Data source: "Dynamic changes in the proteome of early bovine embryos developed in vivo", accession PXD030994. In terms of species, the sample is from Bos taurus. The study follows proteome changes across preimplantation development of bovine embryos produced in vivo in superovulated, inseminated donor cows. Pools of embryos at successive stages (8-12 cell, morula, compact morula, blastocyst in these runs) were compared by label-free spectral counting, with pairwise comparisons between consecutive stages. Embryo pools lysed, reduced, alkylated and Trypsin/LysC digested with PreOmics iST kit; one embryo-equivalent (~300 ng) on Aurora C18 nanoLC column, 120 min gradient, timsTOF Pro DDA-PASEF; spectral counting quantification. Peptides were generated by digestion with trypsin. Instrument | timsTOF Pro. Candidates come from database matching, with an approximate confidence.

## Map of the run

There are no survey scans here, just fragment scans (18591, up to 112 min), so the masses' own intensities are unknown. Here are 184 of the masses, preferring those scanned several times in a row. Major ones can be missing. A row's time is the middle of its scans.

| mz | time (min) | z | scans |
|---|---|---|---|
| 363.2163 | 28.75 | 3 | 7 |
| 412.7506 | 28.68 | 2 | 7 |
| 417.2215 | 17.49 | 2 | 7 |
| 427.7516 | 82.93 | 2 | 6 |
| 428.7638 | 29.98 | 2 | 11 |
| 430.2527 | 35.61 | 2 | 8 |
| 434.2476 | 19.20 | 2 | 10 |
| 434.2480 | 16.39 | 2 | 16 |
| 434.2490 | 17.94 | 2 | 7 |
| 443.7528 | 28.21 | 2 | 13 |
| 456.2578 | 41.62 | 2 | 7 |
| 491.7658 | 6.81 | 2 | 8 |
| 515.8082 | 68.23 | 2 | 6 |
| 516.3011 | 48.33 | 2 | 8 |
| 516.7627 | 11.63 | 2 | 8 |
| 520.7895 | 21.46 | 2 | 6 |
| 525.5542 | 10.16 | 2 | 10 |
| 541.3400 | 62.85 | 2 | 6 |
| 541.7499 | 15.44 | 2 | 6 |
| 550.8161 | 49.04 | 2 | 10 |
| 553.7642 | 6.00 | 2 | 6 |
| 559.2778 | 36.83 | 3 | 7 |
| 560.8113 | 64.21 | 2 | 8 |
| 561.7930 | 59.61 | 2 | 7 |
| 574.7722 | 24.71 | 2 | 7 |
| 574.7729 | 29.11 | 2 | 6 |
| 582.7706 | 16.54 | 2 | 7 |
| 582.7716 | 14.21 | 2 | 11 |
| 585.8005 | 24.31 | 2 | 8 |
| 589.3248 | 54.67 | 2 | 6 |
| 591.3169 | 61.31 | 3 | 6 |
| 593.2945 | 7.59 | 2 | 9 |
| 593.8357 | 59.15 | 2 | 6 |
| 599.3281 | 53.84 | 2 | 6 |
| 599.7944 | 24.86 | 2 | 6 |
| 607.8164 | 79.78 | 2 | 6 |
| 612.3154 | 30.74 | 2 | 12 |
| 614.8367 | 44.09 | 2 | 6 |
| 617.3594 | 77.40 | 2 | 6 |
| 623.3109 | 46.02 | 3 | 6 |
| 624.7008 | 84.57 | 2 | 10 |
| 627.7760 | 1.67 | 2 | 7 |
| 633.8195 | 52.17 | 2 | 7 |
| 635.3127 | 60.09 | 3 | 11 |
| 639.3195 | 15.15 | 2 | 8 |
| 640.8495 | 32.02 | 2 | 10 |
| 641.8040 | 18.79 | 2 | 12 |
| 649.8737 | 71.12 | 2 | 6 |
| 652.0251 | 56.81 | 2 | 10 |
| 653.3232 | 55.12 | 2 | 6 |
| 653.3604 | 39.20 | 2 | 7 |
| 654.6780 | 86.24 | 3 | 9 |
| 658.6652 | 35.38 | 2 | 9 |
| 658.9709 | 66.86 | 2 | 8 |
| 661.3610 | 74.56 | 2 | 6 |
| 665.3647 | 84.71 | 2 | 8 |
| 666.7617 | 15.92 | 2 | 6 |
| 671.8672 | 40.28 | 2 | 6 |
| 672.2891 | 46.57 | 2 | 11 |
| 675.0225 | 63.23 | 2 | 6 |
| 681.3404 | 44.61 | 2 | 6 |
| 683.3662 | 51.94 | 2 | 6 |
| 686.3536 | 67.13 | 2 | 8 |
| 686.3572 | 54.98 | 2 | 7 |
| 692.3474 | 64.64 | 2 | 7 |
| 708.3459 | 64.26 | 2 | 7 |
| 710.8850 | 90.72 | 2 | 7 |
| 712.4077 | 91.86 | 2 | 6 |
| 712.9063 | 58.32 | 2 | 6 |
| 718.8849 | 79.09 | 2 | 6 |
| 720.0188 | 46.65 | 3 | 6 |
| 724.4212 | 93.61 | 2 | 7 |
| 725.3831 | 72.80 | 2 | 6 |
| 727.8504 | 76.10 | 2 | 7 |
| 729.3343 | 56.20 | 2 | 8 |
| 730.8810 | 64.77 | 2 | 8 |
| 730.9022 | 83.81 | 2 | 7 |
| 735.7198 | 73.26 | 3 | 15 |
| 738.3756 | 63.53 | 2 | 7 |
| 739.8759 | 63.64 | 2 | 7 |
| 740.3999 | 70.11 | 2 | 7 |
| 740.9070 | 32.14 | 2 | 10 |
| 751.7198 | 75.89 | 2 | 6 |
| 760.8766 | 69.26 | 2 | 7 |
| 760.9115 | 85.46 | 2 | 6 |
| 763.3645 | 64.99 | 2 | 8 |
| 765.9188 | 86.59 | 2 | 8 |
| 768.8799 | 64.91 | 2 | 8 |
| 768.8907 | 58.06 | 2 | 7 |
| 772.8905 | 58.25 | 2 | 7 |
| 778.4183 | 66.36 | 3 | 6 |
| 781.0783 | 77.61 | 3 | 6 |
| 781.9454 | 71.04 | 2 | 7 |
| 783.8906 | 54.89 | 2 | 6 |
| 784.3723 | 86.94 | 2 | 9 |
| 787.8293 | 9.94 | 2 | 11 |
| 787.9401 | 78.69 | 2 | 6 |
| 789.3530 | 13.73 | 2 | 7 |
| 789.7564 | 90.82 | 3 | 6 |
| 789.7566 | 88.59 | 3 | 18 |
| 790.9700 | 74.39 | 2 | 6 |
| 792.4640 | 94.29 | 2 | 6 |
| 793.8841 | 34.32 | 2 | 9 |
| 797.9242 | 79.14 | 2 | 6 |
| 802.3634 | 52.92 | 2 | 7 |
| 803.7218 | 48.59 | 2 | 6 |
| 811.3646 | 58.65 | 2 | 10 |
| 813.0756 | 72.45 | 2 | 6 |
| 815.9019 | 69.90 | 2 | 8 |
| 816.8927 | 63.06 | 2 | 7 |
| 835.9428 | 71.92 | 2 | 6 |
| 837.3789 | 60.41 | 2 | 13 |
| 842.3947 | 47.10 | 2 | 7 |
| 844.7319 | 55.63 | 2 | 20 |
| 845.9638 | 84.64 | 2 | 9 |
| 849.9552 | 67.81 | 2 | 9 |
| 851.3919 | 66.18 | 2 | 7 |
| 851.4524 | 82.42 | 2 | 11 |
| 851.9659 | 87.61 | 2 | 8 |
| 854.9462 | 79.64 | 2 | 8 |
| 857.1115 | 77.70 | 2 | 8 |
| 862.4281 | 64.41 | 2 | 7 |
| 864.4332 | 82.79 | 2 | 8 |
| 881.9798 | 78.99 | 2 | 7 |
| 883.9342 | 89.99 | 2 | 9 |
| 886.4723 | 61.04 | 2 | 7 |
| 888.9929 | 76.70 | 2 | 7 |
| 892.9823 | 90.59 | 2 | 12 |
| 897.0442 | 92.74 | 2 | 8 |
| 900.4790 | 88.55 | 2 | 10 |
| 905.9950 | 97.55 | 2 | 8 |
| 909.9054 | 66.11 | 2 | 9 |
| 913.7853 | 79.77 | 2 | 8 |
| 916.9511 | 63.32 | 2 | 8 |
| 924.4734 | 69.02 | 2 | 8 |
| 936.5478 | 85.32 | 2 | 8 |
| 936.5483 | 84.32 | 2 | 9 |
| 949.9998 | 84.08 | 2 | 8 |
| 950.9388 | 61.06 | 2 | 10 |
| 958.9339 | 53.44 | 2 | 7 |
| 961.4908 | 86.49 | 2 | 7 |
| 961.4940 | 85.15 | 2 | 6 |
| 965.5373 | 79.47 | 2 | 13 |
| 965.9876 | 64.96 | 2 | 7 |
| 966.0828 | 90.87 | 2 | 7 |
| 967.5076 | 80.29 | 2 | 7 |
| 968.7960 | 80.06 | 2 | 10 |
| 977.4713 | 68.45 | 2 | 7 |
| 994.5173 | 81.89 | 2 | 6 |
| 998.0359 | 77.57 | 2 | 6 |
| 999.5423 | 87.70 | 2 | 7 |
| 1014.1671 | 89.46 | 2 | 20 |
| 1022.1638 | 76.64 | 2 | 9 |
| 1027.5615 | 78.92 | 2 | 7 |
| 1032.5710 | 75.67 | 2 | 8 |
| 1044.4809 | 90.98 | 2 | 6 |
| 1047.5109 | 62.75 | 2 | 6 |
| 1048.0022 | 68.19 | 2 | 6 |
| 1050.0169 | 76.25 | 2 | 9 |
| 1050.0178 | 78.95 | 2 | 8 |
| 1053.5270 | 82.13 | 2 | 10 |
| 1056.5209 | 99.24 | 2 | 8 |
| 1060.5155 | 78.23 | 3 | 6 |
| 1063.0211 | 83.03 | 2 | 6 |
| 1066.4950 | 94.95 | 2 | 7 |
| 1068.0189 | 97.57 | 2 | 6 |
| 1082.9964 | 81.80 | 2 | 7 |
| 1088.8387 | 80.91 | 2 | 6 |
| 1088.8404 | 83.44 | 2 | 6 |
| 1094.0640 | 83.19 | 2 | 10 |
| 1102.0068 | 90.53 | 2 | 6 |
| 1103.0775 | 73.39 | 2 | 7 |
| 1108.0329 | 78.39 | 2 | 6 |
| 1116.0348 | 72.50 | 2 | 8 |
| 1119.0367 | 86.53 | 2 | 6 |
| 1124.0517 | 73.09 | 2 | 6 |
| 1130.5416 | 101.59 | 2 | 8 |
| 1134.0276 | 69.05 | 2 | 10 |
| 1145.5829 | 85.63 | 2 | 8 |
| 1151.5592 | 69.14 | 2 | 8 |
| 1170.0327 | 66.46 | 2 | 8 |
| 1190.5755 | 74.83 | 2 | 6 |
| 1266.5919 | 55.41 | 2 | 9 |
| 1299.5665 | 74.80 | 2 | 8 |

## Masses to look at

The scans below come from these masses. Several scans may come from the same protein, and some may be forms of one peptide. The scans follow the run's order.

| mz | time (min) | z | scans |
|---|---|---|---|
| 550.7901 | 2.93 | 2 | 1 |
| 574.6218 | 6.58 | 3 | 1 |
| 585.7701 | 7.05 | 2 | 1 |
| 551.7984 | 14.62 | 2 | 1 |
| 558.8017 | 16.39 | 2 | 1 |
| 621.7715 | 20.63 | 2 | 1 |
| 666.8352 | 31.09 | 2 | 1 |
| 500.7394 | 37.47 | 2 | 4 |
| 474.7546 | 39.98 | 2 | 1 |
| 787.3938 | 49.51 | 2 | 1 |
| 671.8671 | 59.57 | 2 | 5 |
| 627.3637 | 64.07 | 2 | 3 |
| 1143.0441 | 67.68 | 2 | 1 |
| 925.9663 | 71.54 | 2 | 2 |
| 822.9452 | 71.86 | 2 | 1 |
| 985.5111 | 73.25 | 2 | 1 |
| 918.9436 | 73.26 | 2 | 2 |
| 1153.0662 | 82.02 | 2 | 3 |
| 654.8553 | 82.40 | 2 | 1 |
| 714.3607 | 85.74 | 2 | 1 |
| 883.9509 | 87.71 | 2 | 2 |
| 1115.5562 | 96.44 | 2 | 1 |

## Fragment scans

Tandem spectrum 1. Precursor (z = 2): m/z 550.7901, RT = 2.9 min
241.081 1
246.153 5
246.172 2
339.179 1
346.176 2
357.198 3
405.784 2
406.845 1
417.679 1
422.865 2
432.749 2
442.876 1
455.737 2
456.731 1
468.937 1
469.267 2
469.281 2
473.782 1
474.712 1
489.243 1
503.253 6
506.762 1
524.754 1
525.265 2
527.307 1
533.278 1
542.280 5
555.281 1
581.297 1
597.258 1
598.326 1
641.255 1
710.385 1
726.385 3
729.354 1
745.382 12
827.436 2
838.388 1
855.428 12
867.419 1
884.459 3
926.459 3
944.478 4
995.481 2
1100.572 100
Marked peaks:
precursor	1100.572
b8	855.428
y4	503.253
y2	246.153
precursor-NH3++	542.280
b9	926.459
b7	726.385
a8	827.436
b5	469.281
b6-NH3	581.297
y9-NH3++	506.762
b8-NH3	838.388
b6	598.326
Interpretation: AAAVREQEAR, probability 0.99
From: Vacuolar protein sorting-associated protein 52 homolog (VPS52, E1BDC9)

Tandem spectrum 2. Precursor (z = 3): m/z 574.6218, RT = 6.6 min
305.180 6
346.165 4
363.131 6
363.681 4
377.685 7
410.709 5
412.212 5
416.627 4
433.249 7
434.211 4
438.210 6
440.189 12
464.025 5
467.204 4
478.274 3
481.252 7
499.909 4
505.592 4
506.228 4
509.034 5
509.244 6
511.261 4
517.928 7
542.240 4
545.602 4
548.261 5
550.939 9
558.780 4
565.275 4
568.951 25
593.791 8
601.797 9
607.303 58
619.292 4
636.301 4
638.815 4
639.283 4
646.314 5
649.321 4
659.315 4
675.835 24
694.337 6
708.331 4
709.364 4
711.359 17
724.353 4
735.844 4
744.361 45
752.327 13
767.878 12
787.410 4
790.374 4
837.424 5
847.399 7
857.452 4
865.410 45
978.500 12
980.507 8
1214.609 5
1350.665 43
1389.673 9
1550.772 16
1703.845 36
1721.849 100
Marked peaks:
precursor	1721.849
y7	607.303
b8	865.410
y8	744.361
y13	1350.665
precursor-NH3+++	568.951
y13++	675.835
y14++	711.359
b7	752.327
b9	978.500
y16+++	550.939
b11++	601.797
a5	481.252
b8-H2O	847.399
internal TQAH	438.210
y3	305.180
b5	509.244
a8	837.424
b12-H2O++	636.301
y8-H2O++	363.681
y9	857.452
internal NIIH	478.274
Interpretation: ATQAHENIIHSSGATGK, probability 0.99
From: Zeta-crystallin (CRYZ, O97764)

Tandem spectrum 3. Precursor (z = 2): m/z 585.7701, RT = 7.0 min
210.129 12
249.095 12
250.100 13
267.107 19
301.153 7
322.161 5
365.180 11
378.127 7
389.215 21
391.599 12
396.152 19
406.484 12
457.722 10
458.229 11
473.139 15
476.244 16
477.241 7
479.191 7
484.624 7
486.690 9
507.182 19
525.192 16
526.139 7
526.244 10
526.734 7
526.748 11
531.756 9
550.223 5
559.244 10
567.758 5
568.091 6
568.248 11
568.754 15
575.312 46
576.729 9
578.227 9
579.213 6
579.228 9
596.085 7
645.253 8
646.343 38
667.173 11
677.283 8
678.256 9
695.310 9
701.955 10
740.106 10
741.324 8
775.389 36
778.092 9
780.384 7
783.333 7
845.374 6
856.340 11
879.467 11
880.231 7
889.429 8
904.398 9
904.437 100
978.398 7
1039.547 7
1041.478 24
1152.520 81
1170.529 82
Marked peaks:
y8	904.437
precursor	1170.529
y5	575.312
y6	646.343
y7	775.389
y9	1041.478
y3	389.215
b2	267.107
b3	396.152
b4-H2O	507.182
y4	476.244
b4	525.192
b2-H2O	249.095
y4-H2O	458.229
b6	695.310
b5-H2O	578.227
b6-H2O	677.283
b9-H2O	978.398
Interpretation: EHEEAVSVDR, probability 0.99
From: S-methyl-5'-thioadenosine phosphorylase (MTAP, Q3MHF7)

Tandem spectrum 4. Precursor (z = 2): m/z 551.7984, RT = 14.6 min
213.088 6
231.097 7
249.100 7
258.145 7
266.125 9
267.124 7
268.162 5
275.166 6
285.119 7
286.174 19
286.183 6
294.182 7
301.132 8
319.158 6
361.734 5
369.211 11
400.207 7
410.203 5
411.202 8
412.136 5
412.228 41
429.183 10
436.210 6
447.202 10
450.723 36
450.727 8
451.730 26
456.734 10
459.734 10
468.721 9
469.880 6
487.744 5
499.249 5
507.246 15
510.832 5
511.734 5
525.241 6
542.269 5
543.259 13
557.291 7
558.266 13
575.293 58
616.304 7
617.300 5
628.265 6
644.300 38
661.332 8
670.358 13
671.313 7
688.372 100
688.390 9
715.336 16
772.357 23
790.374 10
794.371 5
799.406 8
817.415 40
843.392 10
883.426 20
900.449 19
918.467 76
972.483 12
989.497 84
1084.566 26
Marked peaks:
y5	688.372
y8	989.497
y7	918.467
y4	575.293
y3	412.228
y6	817.415
y7-H2O	900.449
b3	286.174
y4-NH3	558.266
y7++	459.734
internal YHQ	429.183
internal HQ	266.125
y6-H2O	799.406
y7-H2O++	450.727
y2-NH3	258.145
y6-H2O++	400.207
internal TE	231.097
internal TE-H2O	213.088
b3-H2O	268.162
internal LYHQ	542.269
Interpretation: LATELYHQK, probability 0.99
From: Glutamine--fructose-6-phosphate aminotransferase [isomerizing] 1 (GFPT1, A0AAA9STY1)

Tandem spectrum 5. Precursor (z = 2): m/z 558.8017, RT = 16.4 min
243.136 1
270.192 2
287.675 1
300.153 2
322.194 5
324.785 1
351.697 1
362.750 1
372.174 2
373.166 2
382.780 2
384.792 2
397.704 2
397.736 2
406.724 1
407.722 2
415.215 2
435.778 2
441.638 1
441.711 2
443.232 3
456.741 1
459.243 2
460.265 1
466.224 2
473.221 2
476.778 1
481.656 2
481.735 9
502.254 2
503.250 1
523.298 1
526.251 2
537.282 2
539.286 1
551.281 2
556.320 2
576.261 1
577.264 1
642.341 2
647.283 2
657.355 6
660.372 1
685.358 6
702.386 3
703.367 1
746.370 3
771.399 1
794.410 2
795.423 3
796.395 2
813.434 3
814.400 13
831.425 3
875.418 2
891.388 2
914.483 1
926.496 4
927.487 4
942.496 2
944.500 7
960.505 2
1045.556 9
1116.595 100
Marked peaks:
precursor	1116.595
y6-NH3	814.400
y8	1045.556
y7	944.500
b6	657.355
y5-NH3	685.358
y7-NH3	927.487
y7-H2O	926.496
y6	831.425
y3-NH3	443.232
y5	702.386
b7-H2O	795.423
b7	813.434
internal IEE	372.174
y4-NH3	556.320
b5-H2O	526.251
b8	942.496
internal TIEE	473.221
b4	415.215
y3	460.265
y5++	351.697
a8	914.483
Interpretation: ATIEELRER, probability 0.99
From: E3 ubiquitin-protein ligase UHRF (UHRF2, F1MFX7)

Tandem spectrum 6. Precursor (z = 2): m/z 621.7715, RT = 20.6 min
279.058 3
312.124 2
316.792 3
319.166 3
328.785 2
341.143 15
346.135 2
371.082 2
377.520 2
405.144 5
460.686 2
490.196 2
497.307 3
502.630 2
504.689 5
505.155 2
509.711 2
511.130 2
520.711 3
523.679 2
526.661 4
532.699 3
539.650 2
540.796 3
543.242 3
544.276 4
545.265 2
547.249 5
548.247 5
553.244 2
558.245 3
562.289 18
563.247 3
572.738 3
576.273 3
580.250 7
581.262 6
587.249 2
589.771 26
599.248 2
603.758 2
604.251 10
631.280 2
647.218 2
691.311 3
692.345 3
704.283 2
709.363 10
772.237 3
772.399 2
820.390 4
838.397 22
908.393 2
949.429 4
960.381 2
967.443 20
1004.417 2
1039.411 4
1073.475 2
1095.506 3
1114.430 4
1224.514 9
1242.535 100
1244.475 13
Marked peaks:
precursor	1242.535
precursor-CH4SO++	589.771
y7	838.397
y8	967.443
y5	562.289
b3-CH4SO	341.143
y6	709.363
y9++	548.247
b3	405.144
y8-H2O	949.429
b8	1039.411
y7-H2O	820.390
y5-H2O	544.276
y6-NH3	692.345
y3	319.166
y9	1095.506
b6-CH4SO	704.283
y5-NH3	545.265
Interpretation: M[+15.9949]QEEFSRDGK, probability 0.99
From: Protein disulfide-isomerase A3 (PDIA3, P38657)

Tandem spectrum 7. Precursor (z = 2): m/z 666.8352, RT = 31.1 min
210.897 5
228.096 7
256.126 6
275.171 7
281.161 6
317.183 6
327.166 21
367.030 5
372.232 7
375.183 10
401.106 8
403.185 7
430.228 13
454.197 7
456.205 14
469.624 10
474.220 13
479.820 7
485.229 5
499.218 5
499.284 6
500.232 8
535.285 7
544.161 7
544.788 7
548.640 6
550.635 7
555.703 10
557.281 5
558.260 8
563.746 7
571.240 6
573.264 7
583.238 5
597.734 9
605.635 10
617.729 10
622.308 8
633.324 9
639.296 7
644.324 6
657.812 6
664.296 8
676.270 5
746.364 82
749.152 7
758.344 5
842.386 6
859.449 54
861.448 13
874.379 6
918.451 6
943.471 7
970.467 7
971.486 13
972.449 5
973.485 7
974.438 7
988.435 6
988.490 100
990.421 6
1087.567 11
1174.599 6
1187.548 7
Marked peaks:
y8	988.490
y6	746.364
y7	859.449
b4-H2O	327.166
b5-H2O	456.205
b5	474.220
y7++	430.228
y9	1087.567
y11-H2O++	622.308
b3-H2O	228.096
y2	275.171
y9-H2O++	535.285
y10	1174.599
y4-H2O	499.284
Interpretation: ASSVEINDELQK, probability 0.99
From: Heparan-sulfate 6-O-sulfotransferase (HS6ST2, A0A3Q1LS54)

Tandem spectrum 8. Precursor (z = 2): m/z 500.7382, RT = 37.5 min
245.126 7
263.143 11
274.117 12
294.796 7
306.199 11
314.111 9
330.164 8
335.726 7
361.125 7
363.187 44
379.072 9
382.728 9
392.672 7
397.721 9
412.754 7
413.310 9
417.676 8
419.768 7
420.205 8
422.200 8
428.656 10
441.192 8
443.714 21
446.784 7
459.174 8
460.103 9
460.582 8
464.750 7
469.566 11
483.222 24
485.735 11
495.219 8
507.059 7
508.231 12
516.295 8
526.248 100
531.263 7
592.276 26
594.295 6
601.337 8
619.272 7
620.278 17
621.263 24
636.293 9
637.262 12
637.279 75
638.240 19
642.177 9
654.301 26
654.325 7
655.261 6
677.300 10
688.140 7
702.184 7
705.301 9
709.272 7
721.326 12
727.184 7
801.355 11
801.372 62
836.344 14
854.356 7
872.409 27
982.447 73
Marked peaks:
y4	526.248
y5-NH3	637.279
y3	363.187
y5	654.301
b5-NH3	621.263
b5-H2O	620.278
b7-H2O	836.344
y4-H2O	508.231
y5-H2O	636.293
b7	854.356
Interpretation: MKSQYSEK, probability 0.90
From: tRNA (guanosine(18)-2'-O)-methyltransferase TARBP1 (TARBP1, F1N6T6)

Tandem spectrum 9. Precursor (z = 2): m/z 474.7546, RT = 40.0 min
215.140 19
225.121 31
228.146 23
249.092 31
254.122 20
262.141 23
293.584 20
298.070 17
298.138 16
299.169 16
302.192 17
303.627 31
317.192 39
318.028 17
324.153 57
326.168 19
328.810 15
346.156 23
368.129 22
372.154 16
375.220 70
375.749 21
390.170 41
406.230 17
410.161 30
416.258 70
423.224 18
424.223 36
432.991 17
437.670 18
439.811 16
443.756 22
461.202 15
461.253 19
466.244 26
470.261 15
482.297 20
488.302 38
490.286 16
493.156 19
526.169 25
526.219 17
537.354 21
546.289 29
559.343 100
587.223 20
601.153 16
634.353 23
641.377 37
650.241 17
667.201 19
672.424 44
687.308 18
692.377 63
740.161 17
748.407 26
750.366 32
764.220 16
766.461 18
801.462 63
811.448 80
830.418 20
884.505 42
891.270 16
Marked peaks:
y5	559.343
y3	375.220
y7	801.462
y6	672.424
b3	390.170
y4	488.302
a2	249.092
precursor-NH3++	466.244
y2	262.141
b3-CH4SO	326.168
b3-H2O	372.154
b4	461.202
Interpretation: M[+15.9949]ELAILDK, probability 0.99
From: Cyclin-G1 (CCNI2, E1BC90)

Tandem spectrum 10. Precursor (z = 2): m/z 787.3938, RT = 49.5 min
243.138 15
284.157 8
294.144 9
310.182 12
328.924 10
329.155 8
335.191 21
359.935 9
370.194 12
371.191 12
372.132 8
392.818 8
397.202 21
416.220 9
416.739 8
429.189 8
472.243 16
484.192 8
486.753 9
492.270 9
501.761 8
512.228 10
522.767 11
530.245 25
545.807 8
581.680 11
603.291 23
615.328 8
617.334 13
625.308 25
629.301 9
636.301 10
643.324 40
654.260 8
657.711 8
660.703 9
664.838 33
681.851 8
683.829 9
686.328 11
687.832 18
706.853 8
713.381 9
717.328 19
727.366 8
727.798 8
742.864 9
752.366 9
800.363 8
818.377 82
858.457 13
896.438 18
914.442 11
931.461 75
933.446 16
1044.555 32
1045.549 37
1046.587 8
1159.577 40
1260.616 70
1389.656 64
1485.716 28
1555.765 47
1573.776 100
Marked peaks:
precursor	1573.776
y7	818.377
y8	931.461
y11	1260.616
y12	1389.656
b6	643.324
y10	1159.577
y9 13C	1045.549
y9	1044.555
y13-NH3	1485.716
b6-H2O	625.308
b5	530.245
y5	603.291
b4-H2O	397.202
y3	335.191
y6	717.328
y4	472.243
y9++	522.767
y12-H2O++	686.328
y8-NH3	914.442
b5-H2O	512.228
y13-H2O++	742.864
internal TNMH	484.192
y7-H2O	800.363
a6	615.328
Interpretation: ALETDLLTNMHTSK, probability 0.99
From: Neurotensin/neuromedin N (NTS, P01156)

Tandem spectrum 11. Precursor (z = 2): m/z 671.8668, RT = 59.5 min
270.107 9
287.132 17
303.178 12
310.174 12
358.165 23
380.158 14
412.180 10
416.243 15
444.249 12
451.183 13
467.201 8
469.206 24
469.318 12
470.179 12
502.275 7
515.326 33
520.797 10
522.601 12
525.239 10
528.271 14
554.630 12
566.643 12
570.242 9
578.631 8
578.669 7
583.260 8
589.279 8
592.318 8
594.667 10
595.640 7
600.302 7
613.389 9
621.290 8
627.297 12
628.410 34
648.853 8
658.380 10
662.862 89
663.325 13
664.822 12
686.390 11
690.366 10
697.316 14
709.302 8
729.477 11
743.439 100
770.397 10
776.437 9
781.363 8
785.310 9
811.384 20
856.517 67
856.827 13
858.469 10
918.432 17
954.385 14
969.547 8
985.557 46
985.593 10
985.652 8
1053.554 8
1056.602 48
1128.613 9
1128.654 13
Marked peaks:
y6	743.439
precursor-H2O++	662.862
y7	856.517
y9	1056.602
y8	985.557
y5	628.410
y4	515.326
b5-H2O	469.206
b4	358.165
b8-NH3	811.384
b3	287.132
b7-H2O	697.316
b5-NH3	470.179
y2	303.178
b3-NH3	270.107
b6-NH3	583.260
b6	600.302
Interpretation: QSAAELDLVLQR, probability 0.99
From: Vesicle transport protein USE1 (USE1, F6QDZ3)

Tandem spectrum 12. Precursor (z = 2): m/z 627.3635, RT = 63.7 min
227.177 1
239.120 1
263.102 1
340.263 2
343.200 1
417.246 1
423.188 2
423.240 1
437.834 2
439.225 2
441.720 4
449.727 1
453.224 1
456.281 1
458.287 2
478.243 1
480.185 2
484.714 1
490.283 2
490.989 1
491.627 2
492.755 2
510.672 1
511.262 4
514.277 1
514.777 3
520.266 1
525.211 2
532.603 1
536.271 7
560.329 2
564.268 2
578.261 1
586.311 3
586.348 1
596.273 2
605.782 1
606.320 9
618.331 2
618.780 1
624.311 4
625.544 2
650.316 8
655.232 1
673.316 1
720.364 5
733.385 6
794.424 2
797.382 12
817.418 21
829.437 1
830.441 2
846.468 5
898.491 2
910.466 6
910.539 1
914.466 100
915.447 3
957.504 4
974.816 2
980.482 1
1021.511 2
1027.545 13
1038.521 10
Marked peaks:
y9	914.466
y8	817.418
y10	1027.545
y6	606.320
y7	720.364
internal PPNPAF	624.311
b3	340.263
y10++	514.277
b2	227.177
Interpretation: LILPPNPAFGSK, probability 0.90
From: Transmembrane protein 106A (TMEM106A, Q5EA90)

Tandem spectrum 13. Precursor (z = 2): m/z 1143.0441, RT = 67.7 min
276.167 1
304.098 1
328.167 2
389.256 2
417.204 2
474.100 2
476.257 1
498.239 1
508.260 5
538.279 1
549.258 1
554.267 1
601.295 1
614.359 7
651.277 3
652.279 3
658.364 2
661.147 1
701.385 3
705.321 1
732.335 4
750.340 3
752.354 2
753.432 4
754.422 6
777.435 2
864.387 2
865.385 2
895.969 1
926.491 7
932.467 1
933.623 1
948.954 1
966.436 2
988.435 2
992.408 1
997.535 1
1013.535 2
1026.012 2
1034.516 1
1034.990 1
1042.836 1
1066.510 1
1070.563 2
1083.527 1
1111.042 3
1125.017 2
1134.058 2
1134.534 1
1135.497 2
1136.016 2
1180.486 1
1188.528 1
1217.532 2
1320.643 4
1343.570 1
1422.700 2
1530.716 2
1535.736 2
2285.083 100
Marked peaks:
precursor	2285.083
y8	926.491
y5	614.359
y12	1320.643
b7-H2O	732.335
y6	701.385
precursor-CH4SO++	1111.042
b7	750.340
b6	651.277
y9	1013.535
y14	1535.736
b8	864.387
precursor-H2O++	1134.058
y3	389.256
y10	1070.563
precursor-NH3++	1134.534
y2	276.167
y17++	948.954
Interpretation: M[+15.9949]AGIFDVNTSYGSPQSPQLTR, probability 0.99
From: Nucleoporin NDC1 (NDC1, A0A3Q1M337)

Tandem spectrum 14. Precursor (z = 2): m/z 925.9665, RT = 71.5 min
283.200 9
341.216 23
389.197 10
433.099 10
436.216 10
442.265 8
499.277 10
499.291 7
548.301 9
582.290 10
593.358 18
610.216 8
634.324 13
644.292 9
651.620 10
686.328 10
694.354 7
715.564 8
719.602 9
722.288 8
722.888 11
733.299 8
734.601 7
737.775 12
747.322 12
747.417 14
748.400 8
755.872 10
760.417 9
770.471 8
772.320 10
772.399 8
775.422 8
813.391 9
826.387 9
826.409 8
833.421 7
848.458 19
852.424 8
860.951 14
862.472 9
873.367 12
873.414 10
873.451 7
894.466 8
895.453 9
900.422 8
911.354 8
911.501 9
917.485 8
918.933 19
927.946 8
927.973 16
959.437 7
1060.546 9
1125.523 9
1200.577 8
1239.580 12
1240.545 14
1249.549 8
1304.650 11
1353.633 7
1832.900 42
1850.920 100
Marked peaks:
precursor	1850.920
b3	341.216
y7	848.458
y6	747.417
y5	634.324
y10	1239.580
b12	1304.650
y13++	755.872
y9-CH4SO	1060.546
b4	442.265
b11-NH3	1200.577
b5	499.291
Interpretation: ILNTGLDM[+15.9949]ETLSIC[+57.0215]VR, probability 0.99
From: Mitotic spindle organizing protein 1 (MZT1, A0A3Q1MSY2)

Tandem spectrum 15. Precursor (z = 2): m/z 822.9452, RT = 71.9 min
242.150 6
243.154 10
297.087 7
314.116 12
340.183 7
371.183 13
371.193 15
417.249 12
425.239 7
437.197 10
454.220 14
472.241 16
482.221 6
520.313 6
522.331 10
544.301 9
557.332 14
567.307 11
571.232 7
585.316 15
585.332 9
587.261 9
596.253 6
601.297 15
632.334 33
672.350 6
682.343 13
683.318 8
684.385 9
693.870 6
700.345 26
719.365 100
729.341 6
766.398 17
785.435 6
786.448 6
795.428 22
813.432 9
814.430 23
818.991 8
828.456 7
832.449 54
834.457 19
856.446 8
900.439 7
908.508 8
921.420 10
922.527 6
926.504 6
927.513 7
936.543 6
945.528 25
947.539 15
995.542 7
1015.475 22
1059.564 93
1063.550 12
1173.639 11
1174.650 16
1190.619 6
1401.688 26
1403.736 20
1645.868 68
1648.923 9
Marked peaks:
y6	719.365
y7	832.449
y5	632.334
b6	700.345
y8	945.528
precursor-NH3++	814.430
b7-H2O	795.428
y12	1403.736
y13++	766.398
b4	472.241
b3	371.193
b6-H2O	682.343
y3	417.249
y10	1173.639
b5-H2O	567.307
b7	813.432
b5	585.332
b6-NH3	683.318
b8-H2O	908.508
b9-H2O	995.542
y8-H2O	927.513
b2	242.150
a7	785.435
b8	926.504
a6	672.350
y12-NH3++	693.870
Interpretation: LQETLDLLSSQELR, probability 0.99
From: Caspase-15 (LOC515736, Q3T2L0)

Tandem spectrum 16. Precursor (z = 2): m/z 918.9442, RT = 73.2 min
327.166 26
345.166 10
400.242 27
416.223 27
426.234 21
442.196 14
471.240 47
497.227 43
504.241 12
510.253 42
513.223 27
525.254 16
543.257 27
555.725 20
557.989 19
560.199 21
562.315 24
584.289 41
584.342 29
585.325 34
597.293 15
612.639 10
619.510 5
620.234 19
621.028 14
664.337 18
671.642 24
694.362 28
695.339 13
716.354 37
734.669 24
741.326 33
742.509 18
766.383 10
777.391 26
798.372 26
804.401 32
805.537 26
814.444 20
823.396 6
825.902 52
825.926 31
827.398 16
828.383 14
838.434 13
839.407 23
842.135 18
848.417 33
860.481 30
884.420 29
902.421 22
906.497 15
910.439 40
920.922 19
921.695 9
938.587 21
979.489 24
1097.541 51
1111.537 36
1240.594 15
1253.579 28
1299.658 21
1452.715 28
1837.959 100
Marked peaks:
y4	510.253
precursor-NH3++	910.439
y16++	825.926
y14	1452.715
b6	513.223
y15++	777.391
b9	798.372
y7	839.407
y5	597.293
b13	1240.594
b5	442.196
Interpretation: ADPTGAVEGTVIESFTDK, probability 0.99
From: Translation initiation factor IF-2, mitochondrial (MTIF2, P46198)

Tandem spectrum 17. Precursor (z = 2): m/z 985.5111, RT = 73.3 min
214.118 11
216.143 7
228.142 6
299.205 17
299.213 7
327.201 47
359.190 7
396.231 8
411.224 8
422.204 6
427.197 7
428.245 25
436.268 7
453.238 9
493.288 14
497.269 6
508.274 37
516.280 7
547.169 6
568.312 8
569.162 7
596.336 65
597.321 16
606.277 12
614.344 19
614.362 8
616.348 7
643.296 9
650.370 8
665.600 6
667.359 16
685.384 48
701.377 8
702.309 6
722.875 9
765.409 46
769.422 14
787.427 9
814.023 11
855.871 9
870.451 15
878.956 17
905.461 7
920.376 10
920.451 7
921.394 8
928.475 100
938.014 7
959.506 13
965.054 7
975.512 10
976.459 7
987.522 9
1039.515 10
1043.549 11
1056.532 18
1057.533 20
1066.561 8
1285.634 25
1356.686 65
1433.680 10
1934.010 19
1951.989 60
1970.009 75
Marked peaks:
y8	928.475
precursor	1970.009
b6-H2O	596.336
y12	1356.686
b7	685.384
b3	327.201
y7	765.409
y4	508.274
b4	428.245
y11	1285.634
y9 13C	1057.533
b6	614.344
y9	1056.532
y16++	878.956
a3	299.205
b6-NH3	597.321
y16-NH3++	870.451
b2	214.118
y9-NH3	1039.515
b4-NH3	411.224
internal TSVA	359.190
b5-H2O	497.269
Interpretation: NVLTSVATQQYGTVFVDK, probability 0.99
From: Trafficking protein particle complex subunit 12 (TRAPPC12, A6QLC8)

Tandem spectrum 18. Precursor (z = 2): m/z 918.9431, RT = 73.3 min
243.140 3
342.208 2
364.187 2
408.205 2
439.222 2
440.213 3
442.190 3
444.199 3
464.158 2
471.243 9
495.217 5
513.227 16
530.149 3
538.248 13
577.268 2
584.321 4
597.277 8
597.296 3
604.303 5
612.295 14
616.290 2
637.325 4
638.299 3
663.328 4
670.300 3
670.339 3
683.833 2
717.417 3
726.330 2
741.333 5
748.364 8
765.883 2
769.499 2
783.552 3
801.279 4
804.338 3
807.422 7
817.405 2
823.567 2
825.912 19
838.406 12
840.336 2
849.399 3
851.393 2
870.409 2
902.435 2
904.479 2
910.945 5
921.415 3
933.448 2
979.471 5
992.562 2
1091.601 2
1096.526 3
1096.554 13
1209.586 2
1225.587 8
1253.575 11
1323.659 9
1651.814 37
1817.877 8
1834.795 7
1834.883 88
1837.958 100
The same precursor as scan 16 and at about the same time. The peaks in common include that scan's b5, b6, y5 and y16++.
Marked peaks:
y16++	825.912
b6	513.227
b7	612.295
y10	1096.554
y11	1225.587
b8	741.333
b6-H2O	495.217
y11-H2O++	604.303
b5	442.190
y5	597.296
y6	726.330
y16-NH3++	817.405
Interpretation: ADPTGAVEGTVIESFTDK, probability 0.90
From: Translation initiation factor IF-2, mitochondrial (MTIF2, P46198)

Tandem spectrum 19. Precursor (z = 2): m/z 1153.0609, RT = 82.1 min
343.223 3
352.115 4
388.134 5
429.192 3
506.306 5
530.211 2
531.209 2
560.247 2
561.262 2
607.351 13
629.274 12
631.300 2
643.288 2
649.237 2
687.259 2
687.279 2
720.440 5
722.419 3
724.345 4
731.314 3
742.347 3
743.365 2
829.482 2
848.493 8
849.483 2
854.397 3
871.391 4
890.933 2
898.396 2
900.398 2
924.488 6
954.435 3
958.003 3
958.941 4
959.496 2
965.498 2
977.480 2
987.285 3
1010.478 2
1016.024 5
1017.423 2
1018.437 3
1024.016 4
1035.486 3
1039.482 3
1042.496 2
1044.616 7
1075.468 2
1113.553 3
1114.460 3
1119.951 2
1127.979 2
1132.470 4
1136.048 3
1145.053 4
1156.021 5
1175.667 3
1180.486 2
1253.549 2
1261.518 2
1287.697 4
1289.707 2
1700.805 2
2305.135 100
Marked peaks:
precursor	2305.135
y5	607.351
b6	629.274
y7	848.493
y9	1044.616
b3	388.134
y4	506.306
y6	720.440
b8	871.391
y18++	1024.016
y11	1287.697
b7-H2O	724.345
b10	1132.470
b9-CH4SO	954.435
b7	742.347
internal EEAV	429.192
b9	1018.437
b10-H2O	1114.460
y17++	959.496
b11	1261.518
Interpretation: EEEAVAIEM[+15.9949]NEPVQLTFALR, probability 0.99
From: Proliferating cell nuclear antigen (PCNA, Q3ZBW4)

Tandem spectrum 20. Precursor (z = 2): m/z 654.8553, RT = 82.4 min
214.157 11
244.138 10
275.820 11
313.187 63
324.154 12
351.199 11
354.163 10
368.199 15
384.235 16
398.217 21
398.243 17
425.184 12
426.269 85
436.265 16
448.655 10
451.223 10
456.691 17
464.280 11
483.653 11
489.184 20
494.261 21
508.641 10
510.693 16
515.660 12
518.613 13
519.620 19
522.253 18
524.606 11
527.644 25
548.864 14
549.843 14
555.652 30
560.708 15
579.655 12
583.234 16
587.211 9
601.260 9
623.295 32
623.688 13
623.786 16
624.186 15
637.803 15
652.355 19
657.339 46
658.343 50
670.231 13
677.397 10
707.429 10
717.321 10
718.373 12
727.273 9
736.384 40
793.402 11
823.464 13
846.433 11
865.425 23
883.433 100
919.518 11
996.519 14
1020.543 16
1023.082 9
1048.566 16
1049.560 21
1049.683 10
Marked peaks:
y8	883.433
b4	426.269
b3	313.187
y6	657.339
internal PEPGLE	623.295
y8-H2O	865.425
internal PEPGL	494.261
b6	652.355
b10	1048.566
y9	996.519
internal PEP	324.154
b9	919.518
Interpretation: ALQLPEPGLEIE, probability 0.90
From: Transmembrane protein 126A (TMEM126A, Q32L86)

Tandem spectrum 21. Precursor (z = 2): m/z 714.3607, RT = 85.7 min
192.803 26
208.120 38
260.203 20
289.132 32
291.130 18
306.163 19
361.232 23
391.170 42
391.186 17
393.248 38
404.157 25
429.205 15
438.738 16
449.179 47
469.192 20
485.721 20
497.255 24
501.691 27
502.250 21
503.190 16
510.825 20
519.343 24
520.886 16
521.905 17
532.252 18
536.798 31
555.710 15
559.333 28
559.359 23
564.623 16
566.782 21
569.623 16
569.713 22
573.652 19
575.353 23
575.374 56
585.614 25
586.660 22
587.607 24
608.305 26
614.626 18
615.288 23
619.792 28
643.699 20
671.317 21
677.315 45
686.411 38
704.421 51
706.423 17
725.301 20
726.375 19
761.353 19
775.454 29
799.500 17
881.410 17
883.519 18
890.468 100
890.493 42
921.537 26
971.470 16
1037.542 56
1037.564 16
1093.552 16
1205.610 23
Marked peaks:
y5	575.374
y9	1037.542
y6	704.421
internal WFD	449.179
y8	890.493
b3	391.170
y6-H2O	686.411
y7	775.454
y10-H2O	1205.610
Interpretation: GFWFDAEITTLK, probability 0.90
From: E3 ubiquitin-protein ligase UHRF (UHRF2, F1MFX7)

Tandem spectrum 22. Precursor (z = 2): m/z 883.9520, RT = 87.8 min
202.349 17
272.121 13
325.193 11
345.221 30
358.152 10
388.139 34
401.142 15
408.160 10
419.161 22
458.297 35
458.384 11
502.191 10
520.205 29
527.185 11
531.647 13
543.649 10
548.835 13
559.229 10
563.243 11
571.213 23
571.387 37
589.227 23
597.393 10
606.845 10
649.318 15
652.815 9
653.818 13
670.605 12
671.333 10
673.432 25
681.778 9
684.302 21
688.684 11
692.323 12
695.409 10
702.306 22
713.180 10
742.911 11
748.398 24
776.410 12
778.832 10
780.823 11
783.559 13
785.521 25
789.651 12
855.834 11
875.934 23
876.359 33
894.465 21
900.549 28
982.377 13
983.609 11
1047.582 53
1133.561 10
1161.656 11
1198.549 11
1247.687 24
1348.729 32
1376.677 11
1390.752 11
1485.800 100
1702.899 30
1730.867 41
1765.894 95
Marked peaks:
y9	1047.582
y5	571.387
y4	458.297
y12	1348.729
y3	345.221
b5	520.205
y8	900.549
y7	785.521
y13++	748.398
y11	1247.687
b6-H2O	589.227
b7-H2O	702.306
b4	419.161
b4-H2O	401.142
b3	272.121
b9	982.377
b5-H2O	502.191
Interpretation: EAAM[+15.9949]TSLM[+15.9949]DLTLLLGR, probability 0.99
From: Tubulin-specific chaperone D (TBCD, Q28205)

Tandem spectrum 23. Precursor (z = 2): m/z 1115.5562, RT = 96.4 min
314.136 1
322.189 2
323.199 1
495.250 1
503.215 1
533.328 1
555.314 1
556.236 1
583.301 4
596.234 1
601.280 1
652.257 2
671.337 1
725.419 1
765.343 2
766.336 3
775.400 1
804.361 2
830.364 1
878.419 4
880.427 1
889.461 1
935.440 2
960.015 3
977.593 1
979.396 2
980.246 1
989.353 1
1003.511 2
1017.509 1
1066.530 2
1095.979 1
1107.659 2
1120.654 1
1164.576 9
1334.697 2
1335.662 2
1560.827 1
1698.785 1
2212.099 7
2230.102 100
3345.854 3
Marked peaks:
precursor	2230.102
y9	1164.576
b9-H2O	878.419
b11	1066.530
y11	1334.697
b7-H2O	652.257
b8-H2O	765.343
y2	322.189
b10-H2O	935.440
y8	1017.509
y13	1560.827
b3	314.136
y7	889.461
b16	1698.785
Interpretation: EPSPDSGLLGLFQDQNPLFR, probability 0.90
From: Isochorismatase domain-containing protein 2 (ISOC2, Q32KX0)

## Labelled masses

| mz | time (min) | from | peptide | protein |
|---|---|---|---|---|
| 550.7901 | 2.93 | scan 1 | AAAVREQEAR | VPS52 |
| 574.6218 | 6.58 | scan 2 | ATQAHENIIHSSGATGK | CRYZ |
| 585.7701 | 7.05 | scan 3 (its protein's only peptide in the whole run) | EHEEAVSVDR | MTAP (rests on one peptide) |
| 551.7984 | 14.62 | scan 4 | LATELYHQK | GFPT1 |
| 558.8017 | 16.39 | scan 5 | ATIEELRER | UHRF2 |
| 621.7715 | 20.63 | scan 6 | M[+15.9949]QEEFSRDGK | PDIA3 |
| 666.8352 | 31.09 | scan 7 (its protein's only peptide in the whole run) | ASSVEINDELQK | HS6ST2 (rests on one peptide) |
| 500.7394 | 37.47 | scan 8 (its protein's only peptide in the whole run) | MKSQYSEK | TARBP1 (rests on one peptide) |
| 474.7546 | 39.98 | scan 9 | M[+15.9949]ELAILDK | CCNI2 |
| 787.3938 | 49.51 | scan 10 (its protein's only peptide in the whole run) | ALETDLLTNMHTSK | NTS (rests on one peptide) |
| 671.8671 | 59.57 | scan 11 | QSAAELDLVLQR | USE1 |
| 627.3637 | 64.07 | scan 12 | LILPPNPAFGSK | TMEM106A |
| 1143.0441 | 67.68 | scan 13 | M[+15.9949]AGIFDVNTSYGSPQSPQLTR | NDC1 |
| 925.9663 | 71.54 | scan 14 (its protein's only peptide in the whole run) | ILNTGLDM[+15.9949]ETLSIC[+57.0215]VR | MZT1 (rests on one peptide) |
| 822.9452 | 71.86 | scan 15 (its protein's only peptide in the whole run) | LQETLDLLSSQELR | Caspase-15 (Q3T2L0) (rests on one peptide) |
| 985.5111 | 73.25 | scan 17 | NVLTSVATQQYGTVFVDK | TRAPPC12 |
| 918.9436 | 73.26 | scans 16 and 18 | ADPTGAVEGTVIESFTDK | MTIF2 |
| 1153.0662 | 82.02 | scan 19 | EEEAVAIEM[+15.9949]NEPVQLTFALR | PCNA |
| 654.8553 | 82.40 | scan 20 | ALQLPEPGLEIE | TMEM126A |
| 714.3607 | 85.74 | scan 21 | GFWFDAEITTLK | UHRF2 |
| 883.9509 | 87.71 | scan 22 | EAAM[+15.9949]TSLM[+15.9949]DLTLLLGR | TBCD |
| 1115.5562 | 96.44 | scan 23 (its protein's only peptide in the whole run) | EPSPDSGLLGLFQDQNPLFR | ISOC2 (rests on one peptide) |

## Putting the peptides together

- Scans 5 and 21: 2 peptides of E3 ubiquitin-protein ligase UHRF (UHRF2, F1MFX7). These scans cover residues 23-31 and 262-273 of its 802 residues.